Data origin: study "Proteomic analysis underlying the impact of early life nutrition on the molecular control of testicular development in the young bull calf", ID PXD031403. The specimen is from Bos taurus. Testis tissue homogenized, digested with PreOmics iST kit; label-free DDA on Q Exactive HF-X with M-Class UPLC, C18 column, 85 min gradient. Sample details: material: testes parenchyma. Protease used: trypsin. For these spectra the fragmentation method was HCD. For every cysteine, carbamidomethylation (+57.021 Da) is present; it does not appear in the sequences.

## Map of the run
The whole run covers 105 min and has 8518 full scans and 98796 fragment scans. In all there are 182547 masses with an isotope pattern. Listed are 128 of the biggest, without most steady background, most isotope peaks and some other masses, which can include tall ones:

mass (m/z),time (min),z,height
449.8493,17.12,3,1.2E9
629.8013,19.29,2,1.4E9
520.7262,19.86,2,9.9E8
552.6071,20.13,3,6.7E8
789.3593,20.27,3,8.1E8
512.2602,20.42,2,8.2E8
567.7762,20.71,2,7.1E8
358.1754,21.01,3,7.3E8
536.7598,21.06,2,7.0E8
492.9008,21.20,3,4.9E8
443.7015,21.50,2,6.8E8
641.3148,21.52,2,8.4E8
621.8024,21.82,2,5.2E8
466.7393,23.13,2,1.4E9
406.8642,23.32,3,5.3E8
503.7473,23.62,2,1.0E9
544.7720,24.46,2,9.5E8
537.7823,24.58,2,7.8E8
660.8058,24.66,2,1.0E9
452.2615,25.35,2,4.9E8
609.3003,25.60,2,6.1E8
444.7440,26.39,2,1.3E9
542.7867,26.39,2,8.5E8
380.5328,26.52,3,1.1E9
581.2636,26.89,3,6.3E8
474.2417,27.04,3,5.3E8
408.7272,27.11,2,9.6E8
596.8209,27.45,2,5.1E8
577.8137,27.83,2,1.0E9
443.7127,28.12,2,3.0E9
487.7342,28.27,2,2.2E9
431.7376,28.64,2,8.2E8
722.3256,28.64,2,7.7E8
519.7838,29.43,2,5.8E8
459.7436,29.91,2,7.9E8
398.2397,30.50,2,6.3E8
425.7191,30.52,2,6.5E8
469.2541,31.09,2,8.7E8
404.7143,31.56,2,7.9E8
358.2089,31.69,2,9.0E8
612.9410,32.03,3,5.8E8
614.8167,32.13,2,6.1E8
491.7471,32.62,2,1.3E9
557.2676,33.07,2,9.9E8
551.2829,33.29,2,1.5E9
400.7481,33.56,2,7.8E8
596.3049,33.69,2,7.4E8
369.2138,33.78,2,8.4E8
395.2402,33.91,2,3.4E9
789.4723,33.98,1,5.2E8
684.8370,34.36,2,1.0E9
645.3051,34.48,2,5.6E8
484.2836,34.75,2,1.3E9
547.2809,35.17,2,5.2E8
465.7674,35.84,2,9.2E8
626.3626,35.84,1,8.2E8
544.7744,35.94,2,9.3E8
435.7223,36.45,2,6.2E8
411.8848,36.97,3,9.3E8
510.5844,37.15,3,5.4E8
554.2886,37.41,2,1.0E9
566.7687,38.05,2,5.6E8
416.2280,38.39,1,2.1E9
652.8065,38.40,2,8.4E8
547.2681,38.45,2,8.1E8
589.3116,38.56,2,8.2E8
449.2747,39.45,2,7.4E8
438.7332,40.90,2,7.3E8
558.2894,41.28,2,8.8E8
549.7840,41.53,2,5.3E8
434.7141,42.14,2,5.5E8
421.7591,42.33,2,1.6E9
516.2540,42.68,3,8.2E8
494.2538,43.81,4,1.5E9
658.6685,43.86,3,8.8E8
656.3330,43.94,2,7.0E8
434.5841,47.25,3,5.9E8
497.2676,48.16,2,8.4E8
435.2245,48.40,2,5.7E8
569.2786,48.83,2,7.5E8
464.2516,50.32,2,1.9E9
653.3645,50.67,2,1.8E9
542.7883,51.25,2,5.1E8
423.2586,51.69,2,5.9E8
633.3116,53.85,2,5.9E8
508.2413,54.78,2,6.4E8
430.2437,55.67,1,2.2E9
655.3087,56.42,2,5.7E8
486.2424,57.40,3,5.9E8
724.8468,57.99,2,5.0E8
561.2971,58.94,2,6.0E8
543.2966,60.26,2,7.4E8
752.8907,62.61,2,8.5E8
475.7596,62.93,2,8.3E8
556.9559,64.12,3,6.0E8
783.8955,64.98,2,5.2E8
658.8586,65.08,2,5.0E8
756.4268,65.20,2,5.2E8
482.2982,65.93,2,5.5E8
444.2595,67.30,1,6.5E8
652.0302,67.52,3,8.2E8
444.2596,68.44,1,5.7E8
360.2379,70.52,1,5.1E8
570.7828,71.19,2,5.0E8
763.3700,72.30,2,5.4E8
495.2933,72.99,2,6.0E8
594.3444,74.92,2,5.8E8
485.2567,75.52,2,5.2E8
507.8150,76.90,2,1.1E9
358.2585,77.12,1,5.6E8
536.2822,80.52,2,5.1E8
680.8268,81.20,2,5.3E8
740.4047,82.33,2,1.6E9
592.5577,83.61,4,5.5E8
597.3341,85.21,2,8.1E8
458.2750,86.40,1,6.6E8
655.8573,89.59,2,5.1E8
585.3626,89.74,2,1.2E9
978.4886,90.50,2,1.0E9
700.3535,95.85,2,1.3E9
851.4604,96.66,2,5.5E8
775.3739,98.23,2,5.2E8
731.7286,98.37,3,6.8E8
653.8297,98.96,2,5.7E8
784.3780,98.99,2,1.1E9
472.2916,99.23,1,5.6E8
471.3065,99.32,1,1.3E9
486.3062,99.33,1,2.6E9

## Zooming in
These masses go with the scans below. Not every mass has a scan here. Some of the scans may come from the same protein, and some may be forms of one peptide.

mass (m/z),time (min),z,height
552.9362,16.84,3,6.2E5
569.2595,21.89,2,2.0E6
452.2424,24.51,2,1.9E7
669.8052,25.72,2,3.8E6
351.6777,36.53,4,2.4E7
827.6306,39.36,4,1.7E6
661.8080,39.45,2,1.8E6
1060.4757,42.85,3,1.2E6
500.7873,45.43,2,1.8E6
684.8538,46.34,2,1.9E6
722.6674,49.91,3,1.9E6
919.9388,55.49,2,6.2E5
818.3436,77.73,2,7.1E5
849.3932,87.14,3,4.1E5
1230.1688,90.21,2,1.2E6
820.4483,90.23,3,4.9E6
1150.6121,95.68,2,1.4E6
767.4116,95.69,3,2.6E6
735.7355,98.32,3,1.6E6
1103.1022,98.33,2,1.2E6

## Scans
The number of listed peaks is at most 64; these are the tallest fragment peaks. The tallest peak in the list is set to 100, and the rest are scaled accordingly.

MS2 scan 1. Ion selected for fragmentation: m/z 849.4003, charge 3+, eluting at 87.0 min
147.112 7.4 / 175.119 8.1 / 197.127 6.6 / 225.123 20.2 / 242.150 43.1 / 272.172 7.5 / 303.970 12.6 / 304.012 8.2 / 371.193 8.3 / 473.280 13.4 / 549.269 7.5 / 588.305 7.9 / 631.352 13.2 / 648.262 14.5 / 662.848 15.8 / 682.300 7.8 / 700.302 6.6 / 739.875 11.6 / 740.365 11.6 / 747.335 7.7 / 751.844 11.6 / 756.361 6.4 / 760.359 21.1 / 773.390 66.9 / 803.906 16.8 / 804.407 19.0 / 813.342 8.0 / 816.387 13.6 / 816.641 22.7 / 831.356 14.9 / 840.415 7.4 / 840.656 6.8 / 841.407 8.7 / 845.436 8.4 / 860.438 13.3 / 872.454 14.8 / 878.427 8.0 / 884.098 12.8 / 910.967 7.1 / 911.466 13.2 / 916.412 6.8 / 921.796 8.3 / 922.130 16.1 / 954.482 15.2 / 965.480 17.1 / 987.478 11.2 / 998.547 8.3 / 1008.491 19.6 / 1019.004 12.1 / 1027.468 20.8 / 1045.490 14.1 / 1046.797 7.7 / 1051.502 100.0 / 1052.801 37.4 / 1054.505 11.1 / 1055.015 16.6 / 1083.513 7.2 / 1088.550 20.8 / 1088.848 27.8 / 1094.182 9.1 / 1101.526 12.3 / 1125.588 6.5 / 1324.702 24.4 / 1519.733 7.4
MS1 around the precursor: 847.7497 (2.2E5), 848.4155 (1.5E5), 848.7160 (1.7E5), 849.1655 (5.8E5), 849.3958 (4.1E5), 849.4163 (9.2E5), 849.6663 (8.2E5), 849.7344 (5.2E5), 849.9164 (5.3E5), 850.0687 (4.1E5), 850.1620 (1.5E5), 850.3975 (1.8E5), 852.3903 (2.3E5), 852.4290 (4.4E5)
Explained peaks: 175.119 y1, 473.280 y4, 588.305 y5, 773.390 y7, 872.454 y8, 987.478 y9, 1101.526 y10, 1519.733 y14, 760.359 y14(2+), 700.302 b7, 831.356 b8, 1027.468 b10, 756.361 y7-NH3, 1083.513 y10-H2O, 751.844 y14-NH3(2+), 682.300 b7-H2O, 813.342 b8-H2O, 371.193 internal VPSS, 648.262 internal PSSFND
Candidate: ESGPTLDMPVPSSFNDVGQDGQLR, probability 0.90
From: Beta-glucuronidase (GUSB, A3KMY8)

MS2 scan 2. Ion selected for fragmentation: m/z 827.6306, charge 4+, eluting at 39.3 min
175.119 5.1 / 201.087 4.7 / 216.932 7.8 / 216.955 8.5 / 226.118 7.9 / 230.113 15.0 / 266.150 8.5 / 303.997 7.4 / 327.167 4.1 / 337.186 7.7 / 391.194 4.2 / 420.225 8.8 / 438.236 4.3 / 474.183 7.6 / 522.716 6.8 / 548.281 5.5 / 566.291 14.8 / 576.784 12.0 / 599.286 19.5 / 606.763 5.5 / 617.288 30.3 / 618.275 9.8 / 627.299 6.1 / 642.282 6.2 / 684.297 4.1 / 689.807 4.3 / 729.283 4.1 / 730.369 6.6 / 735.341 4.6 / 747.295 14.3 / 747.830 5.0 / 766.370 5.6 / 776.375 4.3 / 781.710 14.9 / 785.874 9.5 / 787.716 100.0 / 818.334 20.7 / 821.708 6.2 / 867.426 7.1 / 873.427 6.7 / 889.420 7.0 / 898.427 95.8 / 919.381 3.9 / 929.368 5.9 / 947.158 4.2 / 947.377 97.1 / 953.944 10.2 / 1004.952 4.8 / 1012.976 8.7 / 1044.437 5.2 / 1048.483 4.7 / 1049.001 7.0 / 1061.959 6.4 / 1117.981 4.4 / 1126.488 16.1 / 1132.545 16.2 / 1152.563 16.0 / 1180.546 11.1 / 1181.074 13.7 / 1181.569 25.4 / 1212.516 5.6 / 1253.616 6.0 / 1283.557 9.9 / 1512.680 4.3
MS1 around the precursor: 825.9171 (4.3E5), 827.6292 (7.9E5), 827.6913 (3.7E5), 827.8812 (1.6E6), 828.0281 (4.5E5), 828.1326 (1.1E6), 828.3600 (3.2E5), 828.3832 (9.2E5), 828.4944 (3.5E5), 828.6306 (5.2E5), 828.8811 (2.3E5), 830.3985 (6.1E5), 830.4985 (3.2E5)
Explained peaks: 175.119 y1, 391.194 y3, 617.288 y5, 730.369 y6, 867.426 y7, 1152.563 y10, 576.784 y10(2+), 1253.616 y11, 627.299 y11(2+), 735.341 y13(2+), 785.874 y14(2+), 898.427 y16(2+), 599.286 y16(3+), 1012.976 y18(2+), 1048.483 y19(2+), 1132.545 y21(2+), 1181.074 y22(2+), 787.716 y22(3+), 747.295 b6, 818.334 b7, 947.377 b8, 1044.437 b9, 522.716 b9(2+), 1212.516 b11, 606.763 b11(2+), 1283.557 b12, 642.282 b12(2+), 1512.680 b14, 889.420 y16-H2O(2+), 953.944 y17-NH3(2+), 729.283 b6-H2O, 929.368 b8-H2O, 684.297 b13-NH3(2+), 747.830 b14-H2O(2+), 1117.981 b21-H2O(2+), 919.381 a8, 201.087 internal EA, 226.118 internal QP, 230.113 internal TQ, 266.150 internal PPA, 327.167 internal TQP, 337.186 internal PPAA, 438.236 internal PPAAT, 566.291 internal PPAATQ, 1181.569 y22(2+)+i
Candidate: KCEAEEAEPPAATQPQTSETPTSHLPESER, probability 0.99
From: Apoptotic chromatin condensation inducer 1 (ACIN1, A0ABI0NNR2)

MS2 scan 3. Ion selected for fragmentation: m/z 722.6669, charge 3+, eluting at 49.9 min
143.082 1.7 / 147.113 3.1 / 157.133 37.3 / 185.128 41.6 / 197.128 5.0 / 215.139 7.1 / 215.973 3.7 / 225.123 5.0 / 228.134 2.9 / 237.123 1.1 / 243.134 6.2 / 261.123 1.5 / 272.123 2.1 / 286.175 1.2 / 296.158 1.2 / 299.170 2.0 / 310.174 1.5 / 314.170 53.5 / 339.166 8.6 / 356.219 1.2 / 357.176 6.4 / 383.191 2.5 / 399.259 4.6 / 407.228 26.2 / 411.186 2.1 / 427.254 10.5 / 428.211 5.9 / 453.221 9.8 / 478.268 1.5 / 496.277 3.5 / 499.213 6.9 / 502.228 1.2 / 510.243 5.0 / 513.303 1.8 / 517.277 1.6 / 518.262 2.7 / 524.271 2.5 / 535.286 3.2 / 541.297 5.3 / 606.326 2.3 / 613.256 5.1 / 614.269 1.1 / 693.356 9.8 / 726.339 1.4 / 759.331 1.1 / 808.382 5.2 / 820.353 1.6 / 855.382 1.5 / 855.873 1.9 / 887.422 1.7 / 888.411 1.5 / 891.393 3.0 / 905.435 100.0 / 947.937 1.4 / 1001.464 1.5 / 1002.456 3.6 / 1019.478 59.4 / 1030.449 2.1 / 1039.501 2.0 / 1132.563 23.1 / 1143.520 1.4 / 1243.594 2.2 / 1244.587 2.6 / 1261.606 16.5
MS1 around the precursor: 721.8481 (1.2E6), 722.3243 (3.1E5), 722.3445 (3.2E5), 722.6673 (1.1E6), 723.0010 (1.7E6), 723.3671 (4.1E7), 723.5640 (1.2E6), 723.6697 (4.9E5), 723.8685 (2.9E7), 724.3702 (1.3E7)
Explained peaks: 147.113 y1, 820.353 y13(2+), 855.873 y14(2+), 891.393 y15(2+), 947.937 y16(2+), 143.082 b2, 272.123 b3, 339.166 y5-NH3(2+)
Candidate: AAELAATQAEEEEEEDFRK, probability 0.90
From: WD repeat and HMG-box DNA-binding protein 1 (WDHD1, E1B7F5)
Further peaks fit a co-eluting peptide: AIEINPDSAQPYK [z=2] - 185.128 b2, 310.174 y2, 314.170 b3, 407.228 y3, 427.254 b4, 535.286 y4, 541.297 b5, 606.326 y5, 693.356 y6, 808.382 y7, 905.435 y8, 1019.478 y9, 1039.501 b10, 1132.563 y10, 1261.606 y11

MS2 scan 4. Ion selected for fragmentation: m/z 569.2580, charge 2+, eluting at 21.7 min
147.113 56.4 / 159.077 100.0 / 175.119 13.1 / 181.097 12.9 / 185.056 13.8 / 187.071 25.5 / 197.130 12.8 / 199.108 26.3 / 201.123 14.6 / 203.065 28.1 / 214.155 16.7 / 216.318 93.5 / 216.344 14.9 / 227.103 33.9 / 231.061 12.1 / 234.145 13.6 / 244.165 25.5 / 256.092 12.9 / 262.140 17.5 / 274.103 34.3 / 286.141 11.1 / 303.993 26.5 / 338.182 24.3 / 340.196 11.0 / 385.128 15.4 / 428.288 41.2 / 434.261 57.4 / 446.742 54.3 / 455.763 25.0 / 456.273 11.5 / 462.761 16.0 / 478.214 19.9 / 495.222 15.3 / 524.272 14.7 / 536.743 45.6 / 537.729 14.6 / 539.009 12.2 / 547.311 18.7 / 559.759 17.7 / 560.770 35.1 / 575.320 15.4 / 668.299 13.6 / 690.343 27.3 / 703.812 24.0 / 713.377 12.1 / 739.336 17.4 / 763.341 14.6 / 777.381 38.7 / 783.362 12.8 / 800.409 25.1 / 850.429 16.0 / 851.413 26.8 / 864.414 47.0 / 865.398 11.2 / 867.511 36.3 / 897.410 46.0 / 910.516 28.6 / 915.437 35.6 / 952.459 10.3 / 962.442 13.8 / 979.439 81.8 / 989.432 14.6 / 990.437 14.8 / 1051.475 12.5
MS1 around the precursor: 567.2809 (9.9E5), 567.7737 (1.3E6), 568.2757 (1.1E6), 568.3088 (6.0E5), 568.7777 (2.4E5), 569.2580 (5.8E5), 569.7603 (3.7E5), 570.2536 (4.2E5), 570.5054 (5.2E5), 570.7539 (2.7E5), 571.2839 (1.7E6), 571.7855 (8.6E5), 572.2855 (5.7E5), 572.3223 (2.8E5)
Explained peaks: 147.113 y1, 428.288 y4, 575.320 y5, 690.343 y6, 777.381 y7, 864.414 y8, 979.439 y9, 159.077 b2, 274.103 b3, 800.409 y8-CH4SO, 915.437 y9-CH4SO, 256.092 b3-H2O
Candidate: SADSSDM(+15.99)PALK, probability 0.99
From: WD repeat and HMG-box DNA-binding protein 1 (WDHD1, E1B7F5)

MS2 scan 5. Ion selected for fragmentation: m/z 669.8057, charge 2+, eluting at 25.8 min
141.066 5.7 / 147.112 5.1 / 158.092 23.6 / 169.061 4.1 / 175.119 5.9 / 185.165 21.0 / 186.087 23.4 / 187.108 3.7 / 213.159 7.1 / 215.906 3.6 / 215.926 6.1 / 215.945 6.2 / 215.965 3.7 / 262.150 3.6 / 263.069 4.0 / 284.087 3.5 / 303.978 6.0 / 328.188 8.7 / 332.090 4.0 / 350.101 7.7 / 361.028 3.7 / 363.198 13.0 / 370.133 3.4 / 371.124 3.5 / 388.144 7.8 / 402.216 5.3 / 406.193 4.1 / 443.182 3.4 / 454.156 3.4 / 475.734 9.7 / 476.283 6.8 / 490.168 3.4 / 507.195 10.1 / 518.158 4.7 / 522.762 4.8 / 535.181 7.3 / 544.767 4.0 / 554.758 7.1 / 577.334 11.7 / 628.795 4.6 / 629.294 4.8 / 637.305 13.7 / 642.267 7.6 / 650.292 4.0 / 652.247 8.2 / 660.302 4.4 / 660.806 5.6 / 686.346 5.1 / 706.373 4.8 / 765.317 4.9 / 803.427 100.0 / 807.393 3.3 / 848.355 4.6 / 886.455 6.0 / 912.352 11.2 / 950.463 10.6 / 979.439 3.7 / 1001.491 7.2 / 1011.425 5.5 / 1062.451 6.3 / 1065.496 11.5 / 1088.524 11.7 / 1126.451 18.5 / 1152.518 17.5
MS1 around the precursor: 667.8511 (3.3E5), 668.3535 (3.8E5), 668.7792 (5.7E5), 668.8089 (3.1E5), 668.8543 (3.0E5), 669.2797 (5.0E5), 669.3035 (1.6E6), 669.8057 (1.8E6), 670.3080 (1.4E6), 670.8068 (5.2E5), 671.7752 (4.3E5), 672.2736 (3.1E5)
Explained peaks: 147.112 y1, 650.292 y5, 765.317 y6, 912.352 y7, 1011.425 y8, 1126.451 y9, 213.159 b2, 328.188 b3, 848.355 y7-CH4SO, 1062.451 y9-CH4SO, 185.165 a2, 660.806 precursor-H2O(2+)
Candidate: IVDVM(+15.99)DCSQQK, probability 0.95
From: WD repeat and HMG-box DNA-binding protein 1 (WDHD1, E1B7F5)
Further peaks fit a co-eluting peptide: NASDM(+15.99)PETITSR [z=2] - 175.119 y1, 186.087 b2, 262.150 y2, 363.198 y3, 388.144 b4, 476.283 y4, 535.181 b5, 706.373 y6, 803.427 y7, 950.463 y8, 1152.518 y10

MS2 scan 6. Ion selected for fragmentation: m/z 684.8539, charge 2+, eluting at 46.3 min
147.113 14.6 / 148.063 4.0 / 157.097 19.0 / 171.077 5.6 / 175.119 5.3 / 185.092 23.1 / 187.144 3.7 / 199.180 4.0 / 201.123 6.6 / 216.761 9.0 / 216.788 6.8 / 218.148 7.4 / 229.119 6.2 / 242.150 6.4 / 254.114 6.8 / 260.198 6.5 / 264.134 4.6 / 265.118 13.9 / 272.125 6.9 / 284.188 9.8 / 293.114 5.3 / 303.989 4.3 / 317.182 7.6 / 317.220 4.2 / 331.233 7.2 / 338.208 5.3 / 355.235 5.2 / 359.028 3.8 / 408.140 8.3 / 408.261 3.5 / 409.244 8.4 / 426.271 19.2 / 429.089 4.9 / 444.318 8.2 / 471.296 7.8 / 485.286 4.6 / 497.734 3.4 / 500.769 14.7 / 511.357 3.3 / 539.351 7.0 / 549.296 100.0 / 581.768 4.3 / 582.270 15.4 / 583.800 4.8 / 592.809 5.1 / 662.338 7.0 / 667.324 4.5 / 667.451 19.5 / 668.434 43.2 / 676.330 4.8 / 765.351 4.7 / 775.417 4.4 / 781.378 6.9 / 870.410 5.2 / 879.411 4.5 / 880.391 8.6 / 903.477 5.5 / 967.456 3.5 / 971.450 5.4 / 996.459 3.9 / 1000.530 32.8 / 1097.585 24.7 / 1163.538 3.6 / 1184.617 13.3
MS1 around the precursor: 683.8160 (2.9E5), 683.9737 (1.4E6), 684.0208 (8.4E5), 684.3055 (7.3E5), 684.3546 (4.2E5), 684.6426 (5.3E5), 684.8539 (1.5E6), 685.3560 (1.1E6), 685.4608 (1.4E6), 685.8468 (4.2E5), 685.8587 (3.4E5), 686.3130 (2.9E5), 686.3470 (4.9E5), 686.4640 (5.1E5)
Explained peaks: 147.113 y1, 218.148 y2, 317.220 y3, 662.338 y6, 775.417 y7, 903.477 y8, 1000.530 y9, 500.769 y9(2+), 1097.585 y10, 549.296 y10(2+), 1184.617 y11, 592.809 y11(2+), 185.092 b2, 272.125 b3, 201.123 y2-NH3, 254.114 b3-H2O, 157.097 a2, 242.150 internal QL
Candidate: SPSPPQLTEDVAK, probability 0.99
From: Apoptotic chromatin condensation inducer 1 (ACIN1, A0ABI0NNR2)

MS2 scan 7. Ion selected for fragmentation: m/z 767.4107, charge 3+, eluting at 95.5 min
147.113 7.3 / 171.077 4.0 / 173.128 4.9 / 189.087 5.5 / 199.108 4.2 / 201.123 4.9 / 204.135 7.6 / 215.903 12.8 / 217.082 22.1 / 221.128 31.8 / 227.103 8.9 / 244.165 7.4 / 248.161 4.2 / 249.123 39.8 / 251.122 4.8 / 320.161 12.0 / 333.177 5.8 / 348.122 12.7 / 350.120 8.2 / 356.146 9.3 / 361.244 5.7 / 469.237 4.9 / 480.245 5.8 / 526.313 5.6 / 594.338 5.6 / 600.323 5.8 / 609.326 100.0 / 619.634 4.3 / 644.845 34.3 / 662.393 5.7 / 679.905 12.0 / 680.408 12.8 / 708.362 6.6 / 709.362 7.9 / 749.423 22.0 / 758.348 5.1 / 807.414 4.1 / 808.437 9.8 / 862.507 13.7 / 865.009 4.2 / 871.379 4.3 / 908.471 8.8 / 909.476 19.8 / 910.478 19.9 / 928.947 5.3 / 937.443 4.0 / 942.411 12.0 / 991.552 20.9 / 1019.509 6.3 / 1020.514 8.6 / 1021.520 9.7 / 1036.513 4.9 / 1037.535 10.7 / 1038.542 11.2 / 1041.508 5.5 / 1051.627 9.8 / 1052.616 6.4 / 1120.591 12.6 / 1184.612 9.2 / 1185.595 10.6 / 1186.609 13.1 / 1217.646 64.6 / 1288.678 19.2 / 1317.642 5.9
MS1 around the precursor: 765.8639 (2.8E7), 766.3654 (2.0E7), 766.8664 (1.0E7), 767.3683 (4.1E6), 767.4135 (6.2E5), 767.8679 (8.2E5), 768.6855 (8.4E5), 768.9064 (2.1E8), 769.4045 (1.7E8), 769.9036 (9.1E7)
Explained peaks: 147.113 y1, 244.165 y2, 1051.627 y9, 526.313 y9(2+), 679.905 y12(2+), 865.009 y16(2+), 871.379 b9, 942.411 b10, 680.408 y12(2+)+i
Candidate: DPSSGQEVAAPPLPQLQVLEPK, probability 0.90
From: Apoptotic chromatin condensation inducer 1 (ACIN1, A0ABI0NNR2)
Further peaks fit a co-eluting peptide: TDMFQTVDLFEGK [z=2] - 204.135 y2, 217.082 b2, 333.177 y3, 348.122 b3, 480.245 y4, 708.362 y6, 908.471 y8

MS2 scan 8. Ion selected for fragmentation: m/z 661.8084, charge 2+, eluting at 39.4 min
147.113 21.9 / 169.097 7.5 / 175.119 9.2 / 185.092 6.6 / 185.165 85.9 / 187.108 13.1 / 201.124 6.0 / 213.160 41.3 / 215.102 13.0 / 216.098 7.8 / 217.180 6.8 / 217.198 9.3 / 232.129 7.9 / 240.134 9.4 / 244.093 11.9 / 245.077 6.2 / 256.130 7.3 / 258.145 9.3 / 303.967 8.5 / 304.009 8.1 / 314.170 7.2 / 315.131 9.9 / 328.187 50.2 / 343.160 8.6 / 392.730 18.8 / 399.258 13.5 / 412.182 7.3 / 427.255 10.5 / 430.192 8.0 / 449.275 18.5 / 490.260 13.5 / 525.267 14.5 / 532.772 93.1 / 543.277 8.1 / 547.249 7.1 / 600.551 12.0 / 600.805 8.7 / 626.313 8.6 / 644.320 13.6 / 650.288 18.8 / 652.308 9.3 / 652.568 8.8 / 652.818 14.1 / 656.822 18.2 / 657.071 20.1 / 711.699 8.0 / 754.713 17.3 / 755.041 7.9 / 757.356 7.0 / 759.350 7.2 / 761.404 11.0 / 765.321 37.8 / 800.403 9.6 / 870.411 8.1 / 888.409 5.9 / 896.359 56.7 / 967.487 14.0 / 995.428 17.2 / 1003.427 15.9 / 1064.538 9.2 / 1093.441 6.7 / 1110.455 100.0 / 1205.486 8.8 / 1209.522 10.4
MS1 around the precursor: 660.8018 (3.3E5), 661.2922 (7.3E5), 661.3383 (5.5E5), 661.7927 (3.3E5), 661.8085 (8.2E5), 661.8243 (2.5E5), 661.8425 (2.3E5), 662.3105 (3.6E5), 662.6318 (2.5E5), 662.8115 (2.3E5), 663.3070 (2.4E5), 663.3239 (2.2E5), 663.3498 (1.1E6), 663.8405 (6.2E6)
Relative to scan 5, this peptide measures about 15.99 Da lighter. The peaks in common include scan 5's b2, b3, y1, y5 and y6. Shifted by that mass: scan 5's y7 to 896.359, y8 to 995.428, y9 to 1110.455.
Explained peaks: 147.113 y1, 490.260 y4, 650.288 y5, 765.321 y6, 896.359 y7, 995.428 y8, 1110.455 y9, 1209.522 y10, 213.160 b2, 328.187 b3, 427.255 b4, 258.145 y2-NH3, 185.165 a2, 399.258 a4, 187.108 internal VD-CO, 215.102 internal VD, 216.098 internal SQ, 314.170 internal VDV
Candidate: IVDVMDCSQQK, probability 0.99
From: WD repeat and HMG-box DNA-binding protein 1 (WDHD1, E1B7F5)

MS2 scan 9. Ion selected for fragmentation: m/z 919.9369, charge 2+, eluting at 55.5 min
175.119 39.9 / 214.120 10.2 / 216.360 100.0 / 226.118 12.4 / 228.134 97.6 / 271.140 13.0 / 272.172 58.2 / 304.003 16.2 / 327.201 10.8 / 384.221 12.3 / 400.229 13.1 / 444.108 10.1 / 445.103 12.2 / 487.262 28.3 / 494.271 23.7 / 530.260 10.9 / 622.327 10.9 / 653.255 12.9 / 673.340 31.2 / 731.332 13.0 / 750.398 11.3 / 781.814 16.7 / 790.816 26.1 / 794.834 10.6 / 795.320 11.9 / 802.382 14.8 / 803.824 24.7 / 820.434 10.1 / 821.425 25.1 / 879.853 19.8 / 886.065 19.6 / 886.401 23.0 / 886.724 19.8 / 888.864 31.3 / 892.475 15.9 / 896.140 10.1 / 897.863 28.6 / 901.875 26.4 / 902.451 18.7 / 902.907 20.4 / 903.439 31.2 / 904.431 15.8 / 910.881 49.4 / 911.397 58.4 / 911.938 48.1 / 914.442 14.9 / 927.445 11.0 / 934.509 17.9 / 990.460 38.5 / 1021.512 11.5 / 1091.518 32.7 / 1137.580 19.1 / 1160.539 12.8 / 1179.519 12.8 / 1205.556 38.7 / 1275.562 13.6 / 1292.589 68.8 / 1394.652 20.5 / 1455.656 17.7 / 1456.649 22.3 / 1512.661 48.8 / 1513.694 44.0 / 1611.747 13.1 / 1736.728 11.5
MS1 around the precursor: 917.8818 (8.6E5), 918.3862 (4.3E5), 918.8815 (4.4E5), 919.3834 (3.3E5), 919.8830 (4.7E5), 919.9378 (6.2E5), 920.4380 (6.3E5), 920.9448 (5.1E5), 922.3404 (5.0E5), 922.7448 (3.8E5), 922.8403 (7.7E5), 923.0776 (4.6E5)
Explained peaks: 175.119 y1, 272.172 y2, 400.229 y3, 487.262 y4, 673.340 y5, 802.382 y6, 903.439 y7, 990.460 y8, 1091.518 y9, 1205.556 y10, 1292.589 y11, 1455.656 y12, 1512.661 y13, 1611.747 y14, 228.134 b2, 327.201 b3, 384.221 b4, 886.401 y7-NH3, 1275.562 y11-NH3, 530.260 b5-NH3, 731.332 b7-NH3, 214.120 internal NV, 226.118 internal QP, 271.140 internal NVG, 1456.649 y12+i
Candidate: LNVGYSNTSTEWSQPR, probability 0.99
From: WD repeat and HMG-box DNA-binding protein 1 (WDHD1, E1B7F5)

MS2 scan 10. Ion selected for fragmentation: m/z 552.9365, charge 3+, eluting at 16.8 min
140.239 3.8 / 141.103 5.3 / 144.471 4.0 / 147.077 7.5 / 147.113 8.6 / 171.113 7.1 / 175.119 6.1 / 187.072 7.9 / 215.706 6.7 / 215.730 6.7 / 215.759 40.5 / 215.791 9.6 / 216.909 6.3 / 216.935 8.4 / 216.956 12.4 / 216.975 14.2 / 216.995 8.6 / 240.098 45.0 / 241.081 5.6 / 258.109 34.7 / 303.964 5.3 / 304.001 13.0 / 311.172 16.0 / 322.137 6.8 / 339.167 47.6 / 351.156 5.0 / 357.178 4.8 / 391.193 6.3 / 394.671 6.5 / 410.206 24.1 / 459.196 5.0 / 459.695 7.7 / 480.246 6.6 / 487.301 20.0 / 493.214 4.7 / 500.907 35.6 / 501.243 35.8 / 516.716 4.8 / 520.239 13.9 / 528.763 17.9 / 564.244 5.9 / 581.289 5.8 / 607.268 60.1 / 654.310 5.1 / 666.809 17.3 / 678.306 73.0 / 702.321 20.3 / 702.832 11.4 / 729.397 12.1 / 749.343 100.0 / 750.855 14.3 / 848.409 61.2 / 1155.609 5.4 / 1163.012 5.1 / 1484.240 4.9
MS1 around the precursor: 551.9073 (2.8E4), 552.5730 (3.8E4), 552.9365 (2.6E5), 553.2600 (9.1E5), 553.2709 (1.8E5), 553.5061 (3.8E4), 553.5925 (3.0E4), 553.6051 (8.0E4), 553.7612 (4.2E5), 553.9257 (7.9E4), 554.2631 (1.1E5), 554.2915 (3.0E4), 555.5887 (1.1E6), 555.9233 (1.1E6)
Explained peaks: 147.113 y1, 487.301 y4, 729.397 y7, 480.246 y9(2+), 581.289 y11(2+), 666.809 y13(2+), 702.321 y14(2+), 750.855 y15(2+), 500.907 y15(3+), 528.763 y10-H2O(2+), 501.243 y15(3+)+i
Candidate: GVPAGNSDTEGGQPSRK, probability 0.90
From: Apoptotic chromatin condensation inducer 1 (ACIN1, A0ABI0NNR2)
Further peaks fit a co-eluting peptide: EQVAASESER [z=2] - 175.119 y1, 258.109 b2, 357.178 b3, 391.193 y3, 607.268 y5, 678.306 y6, 749.343 y7, 848.409 y8

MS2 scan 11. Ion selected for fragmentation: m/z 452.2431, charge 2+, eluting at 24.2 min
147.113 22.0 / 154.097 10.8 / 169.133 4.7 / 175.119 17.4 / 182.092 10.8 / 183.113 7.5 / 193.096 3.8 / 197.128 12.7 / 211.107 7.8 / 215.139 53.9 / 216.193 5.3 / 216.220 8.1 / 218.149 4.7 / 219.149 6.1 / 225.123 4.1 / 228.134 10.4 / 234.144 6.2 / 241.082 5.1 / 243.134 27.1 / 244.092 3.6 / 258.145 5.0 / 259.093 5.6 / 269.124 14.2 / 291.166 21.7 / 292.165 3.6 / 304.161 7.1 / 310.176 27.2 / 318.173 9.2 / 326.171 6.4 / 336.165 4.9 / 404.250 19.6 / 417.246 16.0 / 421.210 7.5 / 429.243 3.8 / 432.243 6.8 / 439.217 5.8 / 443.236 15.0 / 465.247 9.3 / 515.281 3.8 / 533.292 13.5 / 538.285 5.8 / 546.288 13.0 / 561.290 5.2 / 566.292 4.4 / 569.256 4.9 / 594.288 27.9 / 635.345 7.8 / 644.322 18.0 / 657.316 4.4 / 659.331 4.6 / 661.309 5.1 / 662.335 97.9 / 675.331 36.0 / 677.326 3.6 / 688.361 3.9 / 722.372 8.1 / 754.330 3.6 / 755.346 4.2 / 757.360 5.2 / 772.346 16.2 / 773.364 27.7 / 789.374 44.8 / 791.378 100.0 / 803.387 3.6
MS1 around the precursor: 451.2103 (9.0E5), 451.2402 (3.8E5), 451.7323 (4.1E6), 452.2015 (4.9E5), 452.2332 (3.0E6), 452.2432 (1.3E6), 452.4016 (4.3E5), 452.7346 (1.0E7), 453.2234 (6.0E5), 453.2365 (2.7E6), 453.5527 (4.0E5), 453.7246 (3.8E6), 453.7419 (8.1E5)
Relative to scan 6, the neutral mass is about 465.22 Da lighter. Recurring here: scan 6's y1, y2 and y6.
Explained peaks: 147.113 y1, 218.149 y2, 432.243 y4, 561.290 y5, 662.335 y6, 644.322 y6-H2O, 225.123 b2-NH3, 326.171 b3-NH3, 569.256 b5-H2O, 443.236 precursor-H2O(2+)
Candidate: QLTEDVAK, probability 0.55 or QLEEKEK, probability 0.40
From: Apoptotic chromatin condensation inducer 1 (ACIN1, A0ABI0NNR2), if the peptide is right

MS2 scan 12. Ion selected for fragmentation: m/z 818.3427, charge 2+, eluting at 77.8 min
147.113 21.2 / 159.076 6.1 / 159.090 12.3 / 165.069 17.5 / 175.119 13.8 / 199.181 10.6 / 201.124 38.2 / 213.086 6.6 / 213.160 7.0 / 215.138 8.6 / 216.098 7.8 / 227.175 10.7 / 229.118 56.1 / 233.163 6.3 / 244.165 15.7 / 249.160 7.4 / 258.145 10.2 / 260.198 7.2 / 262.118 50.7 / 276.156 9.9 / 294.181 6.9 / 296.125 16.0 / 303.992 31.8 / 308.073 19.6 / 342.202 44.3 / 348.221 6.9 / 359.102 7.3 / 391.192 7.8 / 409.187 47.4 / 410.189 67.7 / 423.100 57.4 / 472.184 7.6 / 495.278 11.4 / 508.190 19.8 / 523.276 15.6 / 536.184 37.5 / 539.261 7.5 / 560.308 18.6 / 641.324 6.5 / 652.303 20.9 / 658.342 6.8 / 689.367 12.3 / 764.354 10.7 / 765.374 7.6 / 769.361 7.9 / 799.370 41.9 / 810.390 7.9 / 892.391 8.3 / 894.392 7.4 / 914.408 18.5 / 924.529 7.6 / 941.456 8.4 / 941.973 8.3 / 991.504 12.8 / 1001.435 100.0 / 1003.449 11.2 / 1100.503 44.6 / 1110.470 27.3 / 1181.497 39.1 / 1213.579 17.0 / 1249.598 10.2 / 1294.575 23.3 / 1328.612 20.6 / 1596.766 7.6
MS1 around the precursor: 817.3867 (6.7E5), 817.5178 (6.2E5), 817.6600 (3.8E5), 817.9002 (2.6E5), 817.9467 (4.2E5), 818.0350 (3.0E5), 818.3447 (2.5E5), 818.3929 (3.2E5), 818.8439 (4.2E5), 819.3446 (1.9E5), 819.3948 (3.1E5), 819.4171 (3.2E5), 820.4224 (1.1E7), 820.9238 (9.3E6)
Explained peaks: 175.119 y1, 391.192 y3, 652.303 y6, 799.370 y7, 914.408 y8, 1001.435 y9, 1100.503 y10, 1213.579 y11, 1328.612 y12, 308.073 b2, 423.100 b3, 536.184 b4, 359.102 b3-CH4SO, 472.184 b4-CH4SO, 1181.497 b11-CH4SO, 508.190 a4, 262.118 internal FGG, 409.187 internal FGGF
Candidate: M(+15.99)CDLVSDFGGFSER, probability 0.99
From: Adenylosuccinate synthetase isozyme 2 (ADSS2, A7MBG0)

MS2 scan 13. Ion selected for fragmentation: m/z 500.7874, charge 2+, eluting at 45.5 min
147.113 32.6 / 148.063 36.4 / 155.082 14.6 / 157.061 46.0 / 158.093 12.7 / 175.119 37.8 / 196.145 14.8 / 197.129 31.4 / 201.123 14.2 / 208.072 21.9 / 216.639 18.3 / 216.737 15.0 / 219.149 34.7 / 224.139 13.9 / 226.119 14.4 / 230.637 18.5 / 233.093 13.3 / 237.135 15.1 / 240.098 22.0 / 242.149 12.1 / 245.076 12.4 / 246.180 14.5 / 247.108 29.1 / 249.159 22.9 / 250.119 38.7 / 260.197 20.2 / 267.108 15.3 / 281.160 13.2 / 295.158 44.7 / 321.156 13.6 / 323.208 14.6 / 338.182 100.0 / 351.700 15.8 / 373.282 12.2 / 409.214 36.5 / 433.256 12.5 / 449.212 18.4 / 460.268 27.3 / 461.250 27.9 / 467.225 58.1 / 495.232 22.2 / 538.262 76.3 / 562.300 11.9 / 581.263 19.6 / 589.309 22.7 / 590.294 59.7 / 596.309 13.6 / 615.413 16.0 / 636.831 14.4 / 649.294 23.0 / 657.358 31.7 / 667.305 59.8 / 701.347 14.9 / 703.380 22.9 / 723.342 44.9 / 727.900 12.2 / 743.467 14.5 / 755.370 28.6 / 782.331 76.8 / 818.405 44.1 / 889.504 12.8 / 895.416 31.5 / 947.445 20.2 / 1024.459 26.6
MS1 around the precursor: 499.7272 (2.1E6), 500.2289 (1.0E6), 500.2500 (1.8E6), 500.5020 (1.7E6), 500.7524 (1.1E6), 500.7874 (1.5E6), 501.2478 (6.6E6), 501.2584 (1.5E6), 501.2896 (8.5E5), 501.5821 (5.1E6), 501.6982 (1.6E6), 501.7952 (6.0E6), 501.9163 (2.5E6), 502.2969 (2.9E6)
Explained peaks: 147.113 y1, 260.197 y2, 373.282 y3, 615.413 y5, 743.467 y6, 240.098 b2-H2O
Candidate: EQQELLLK, probability 0.90
From: WD repeat and HMG-box DNA-binding protein 1 (WDHD1, E1B7F5)
Further peaks fit a co-eluting peptide: QLVHELDEAEYR [z=3] - 175.119 y1, 242.149 b2, 338.182 y2, 467.225 y3, 538.262 y4, 667.305 y5, 782.331 y6, 895.416 y7, 1024.459 y8

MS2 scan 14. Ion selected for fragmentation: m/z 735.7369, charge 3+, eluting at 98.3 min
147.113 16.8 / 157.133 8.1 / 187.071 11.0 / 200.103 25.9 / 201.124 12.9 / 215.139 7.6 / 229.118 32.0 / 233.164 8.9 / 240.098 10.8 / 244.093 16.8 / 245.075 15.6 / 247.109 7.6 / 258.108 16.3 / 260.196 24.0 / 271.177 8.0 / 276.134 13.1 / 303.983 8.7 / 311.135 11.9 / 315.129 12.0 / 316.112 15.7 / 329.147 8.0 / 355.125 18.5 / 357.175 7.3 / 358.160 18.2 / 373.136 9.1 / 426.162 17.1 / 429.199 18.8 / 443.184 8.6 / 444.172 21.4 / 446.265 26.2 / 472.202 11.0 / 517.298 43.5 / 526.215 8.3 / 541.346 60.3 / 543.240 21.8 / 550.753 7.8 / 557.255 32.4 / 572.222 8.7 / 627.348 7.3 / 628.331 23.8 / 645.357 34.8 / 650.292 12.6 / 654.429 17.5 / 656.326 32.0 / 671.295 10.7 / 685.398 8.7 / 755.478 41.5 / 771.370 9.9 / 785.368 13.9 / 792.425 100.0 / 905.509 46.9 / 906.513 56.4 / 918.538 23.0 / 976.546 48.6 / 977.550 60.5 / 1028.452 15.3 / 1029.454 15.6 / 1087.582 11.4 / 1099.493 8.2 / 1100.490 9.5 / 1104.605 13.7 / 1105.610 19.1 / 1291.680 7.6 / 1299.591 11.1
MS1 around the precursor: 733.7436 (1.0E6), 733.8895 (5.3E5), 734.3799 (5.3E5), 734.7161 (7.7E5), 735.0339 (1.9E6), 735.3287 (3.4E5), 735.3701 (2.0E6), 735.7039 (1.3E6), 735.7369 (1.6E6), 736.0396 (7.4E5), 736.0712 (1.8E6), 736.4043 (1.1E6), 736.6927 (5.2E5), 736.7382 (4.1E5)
Explained peaks: 541.346 y5, 271.177 y5(2+), 654.429 y6, 755.478 y7, 918.538 y8, 215.139 b2
Candidate: LTAQTAVGPVSDFYTLPVGIR, probability 0.90
From: Beta-glucuronidase (GUSB, A3KMY8)

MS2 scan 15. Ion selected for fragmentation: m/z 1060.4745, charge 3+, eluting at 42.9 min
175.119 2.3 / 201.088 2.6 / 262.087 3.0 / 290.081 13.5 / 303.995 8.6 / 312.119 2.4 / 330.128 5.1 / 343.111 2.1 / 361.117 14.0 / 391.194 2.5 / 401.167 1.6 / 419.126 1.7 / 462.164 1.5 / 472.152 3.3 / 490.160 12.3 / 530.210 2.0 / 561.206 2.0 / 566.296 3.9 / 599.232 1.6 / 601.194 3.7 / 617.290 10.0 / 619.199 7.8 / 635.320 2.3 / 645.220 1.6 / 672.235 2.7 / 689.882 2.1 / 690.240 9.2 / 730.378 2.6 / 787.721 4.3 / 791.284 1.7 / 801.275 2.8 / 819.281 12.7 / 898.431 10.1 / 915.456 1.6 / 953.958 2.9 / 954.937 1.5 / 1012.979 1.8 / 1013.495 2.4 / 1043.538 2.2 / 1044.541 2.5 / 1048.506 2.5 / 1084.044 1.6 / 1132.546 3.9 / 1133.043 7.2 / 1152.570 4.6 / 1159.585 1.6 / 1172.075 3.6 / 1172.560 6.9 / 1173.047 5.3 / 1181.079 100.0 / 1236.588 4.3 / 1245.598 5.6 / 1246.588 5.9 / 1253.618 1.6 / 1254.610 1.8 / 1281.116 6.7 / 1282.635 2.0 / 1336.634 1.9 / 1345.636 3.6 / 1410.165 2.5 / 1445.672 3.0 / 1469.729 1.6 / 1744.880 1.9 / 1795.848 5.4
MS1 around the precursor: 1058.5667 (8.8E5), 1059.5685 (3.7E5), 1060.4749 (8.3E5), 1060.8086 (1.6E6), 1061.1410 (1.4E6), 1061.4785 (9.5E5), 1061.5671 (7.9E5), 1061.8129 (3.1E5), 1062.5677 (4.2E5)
Against scan 2, the neutral mass is about 128.09 Da lighter. The peaks in common include scan 2's y6, y10, y11, y16(2+), y18(2+), y19(2+), y21(2+) and y22(2+). Shifted by that mass: that scan's b6 to 619.199 (b5 here), b7 to 690.240 (b6 here), b8 to 819.281 (b7 here).
Explained peaks: 175.119 y1, 391.194 y3, 617.290 y5, 730.378 y6, 1152.570 y10, 1253.618 y11, 1795.848 y16, 898.431 y16(2+), 1012.979 y18(2+), 1048.506 y19(2+), 1132.546 y21(2+), 1181.079 y22(2+), 1245.598 y23(2+), 1281.116 y24(2+), 1345.636 y25(2+), 1410.165 y26(2+), 1445.672 y27(2+), 290.081 b2, 361.117 b3, 490.160 b4, 619.199 b5, 690.240 b6, 819.281 b7, 1236.588 y11-NH3, 953.958 y17-NH3(2+), 1172.075 y22-H2O(2+), 1172.560 y22-NH3(2+), 1336.634 y25-H2O(2+), 343.111 b3-H2O, 472.152 b4-H2O, 601.194 b5-H2O, 672.235 b6-H2O, 801.275 b7-H2O, 262.087 a2, 462.164 a4, 201.088 internal EA, 312.119 internal EAE-H2O, 330.128 internal EAE, 401.167 internal AEEA, 566.296 internal PPAATQ, 1133.043 y21(2+)+i
Candidate: CEAEEAEPPAATQPQTSETPTSHLPESER, probability 0.99
From: Apoptotic chromatin condensation inducer 1 (ACIN1, A0ABI0NNR2)

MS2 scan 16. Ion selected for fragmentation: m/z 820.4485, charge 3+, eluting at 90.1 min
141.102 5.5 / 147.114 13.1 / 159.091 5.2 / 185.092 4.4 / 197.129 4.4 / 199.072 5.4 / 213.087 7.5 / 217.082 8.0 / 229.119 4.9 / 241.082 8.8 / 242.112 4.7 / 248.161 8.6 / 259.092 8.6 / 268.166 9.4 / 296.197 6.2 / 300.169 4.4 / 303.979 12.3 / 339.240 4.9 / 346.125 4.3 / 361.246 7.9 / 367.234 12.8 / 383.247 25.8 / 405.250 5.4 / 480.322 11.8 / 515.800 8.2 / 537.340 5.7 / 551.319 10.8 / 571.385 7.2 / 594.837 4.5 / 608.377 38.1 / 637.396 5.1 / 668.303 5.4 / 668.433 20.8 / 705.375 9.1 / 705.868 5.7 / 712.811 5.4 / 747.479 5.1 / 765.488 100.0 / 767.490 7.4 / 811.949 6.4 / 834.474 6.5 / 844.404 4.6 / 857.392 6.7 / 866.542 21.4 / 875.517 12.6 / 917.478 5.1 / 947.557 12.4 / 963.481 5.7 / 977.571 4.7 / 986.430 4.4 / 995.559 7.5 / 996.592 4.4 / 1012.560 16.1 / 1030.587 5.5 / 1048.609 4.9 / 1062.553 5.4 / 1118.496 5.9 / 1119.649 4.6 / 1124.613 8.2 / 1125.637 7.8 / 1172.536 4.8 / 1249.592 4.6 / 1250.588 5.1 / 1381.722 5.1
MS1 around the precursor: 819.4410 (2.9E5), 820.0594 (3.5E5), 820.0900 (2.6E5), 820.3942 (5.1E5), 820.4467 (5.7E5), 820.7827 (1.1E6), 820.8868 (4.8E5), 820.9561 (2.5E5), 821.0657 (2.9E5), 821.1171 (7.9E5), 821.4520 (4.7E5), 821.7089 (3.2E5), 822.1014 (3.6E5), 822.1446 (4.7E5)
Explained peaks: 147.114 y1, 248.161 y2, 361.246 y3, 571.385 y5, 668.433 y6, 765.488 y7, 383.247 y7(2+), 866.542 y8, 1124.613 y10, 268.166 b3, 367.234 b4, 480.322 b5, 608.377 b6, 834.474 b8, 947.557 b9, 1048.609 b10, 1119.649 b11, 747.479 y7-H2O, 977.571 y9-H2O, 917.478 y17-H2O(2+), 1030.587 b10-H2O, 141.102 a2, 339.240 a4, 197.129 internal PV, 199.072 internal SE-H2O, 217.082 internal SE, 241.082 internal EE-H2O, 259.092 internal EE, 296.197 internal PVV, 346.125 internal SEE, 405.250 internal PPPL, 537.340 internal PVVLQ
Candidate: APVVLQPELTASEEETPPPLLTK, probability 0.99
From: Apoptotic chromatin condensation inducer 1 (ACIN1, A0ABI0NNR2)

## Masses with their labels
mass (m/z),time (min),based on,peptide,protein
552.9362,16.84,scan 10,GVPAGNSDTEGGQPSRK,ACIN1
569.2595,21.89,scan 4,SADSSDM(+15.99)PALK,WDHD1
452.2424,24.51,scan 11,QLTEDVAK (uncertain),"ACIN1, if the peptide is right"
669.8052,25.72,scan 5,IVDVM(+15.99)DCSQQK,WDHD1
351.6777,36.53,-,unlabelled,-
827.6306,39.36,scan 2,KCEAEEAEPPAATQPQTSETPTSHLPESER,ACIN1
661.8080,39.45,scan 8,IVDVMDCSQQK,WDHD1
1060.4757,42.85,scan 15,CEAEEAEPPAATQPQTSETPTSHLPESER,ACIN1
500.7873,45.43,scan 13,EQQELLLK,WDHD1
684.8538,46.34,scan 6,SPSPPQLTEDVAK,ACIN1
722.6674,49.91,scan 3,AAELAATQAEEEEEEDFRK,WDHD1
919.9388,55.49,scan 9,LNVGYSNTSTEWSQPR,WDHD1
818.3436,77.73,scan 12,M(+15.99)CDLVSDFGGFSER,ADSS2
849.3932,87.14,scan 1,ESGPTLDMPVPSSFNDVGQDGQLR,GUSB
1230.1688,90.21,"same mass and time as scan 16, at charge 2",APVVLQPELTASEEETPPPLLTK,ACIN1
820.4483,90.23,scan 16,APVVLQPELTASEEETPPPLLTK,ACIN1
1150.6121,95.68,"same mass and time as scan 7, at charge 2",DPSSGQEVAAPPLPQLQVLEPK,ACIN1
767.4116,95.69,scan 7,DPSSGQEVAAPPLPQLQVLEPK,ACIN1
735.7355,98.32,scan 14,LTAQTAVGPVSDFYTLPVGIR,GUSB
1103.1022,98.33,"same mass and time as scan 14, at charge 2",LTAQTAVGPVSDFYTLPVGIR,GUSB

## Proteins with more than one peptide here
- Scans 1 and 14: 2 peptides of Beta-glucuronidase (GUSB, A3KMY8). These scans cover residues 71-94 and 307-327 of its 652 residues.
- Scans 2, 6, 7, 10, 15 and 16: 6 peptides of Apoptotic chromatin condensation inducer 1 (ACIN1, A0ABI0NNR2). These scans cover residues 385-420, 667-688, 725-754 and 825-841 of its 1334 residues. Scan 11 may belong here too.
- Scans 3, 4, 5, 8, 9 and 13: 5 peptides of WD repeat and HMG-box DNA-binding protein 1 (WDHD1, E1B7F5). These scans cover residues 120-130, 759-766, 819-837, 839-854 and 889-899 of its 1127 residues.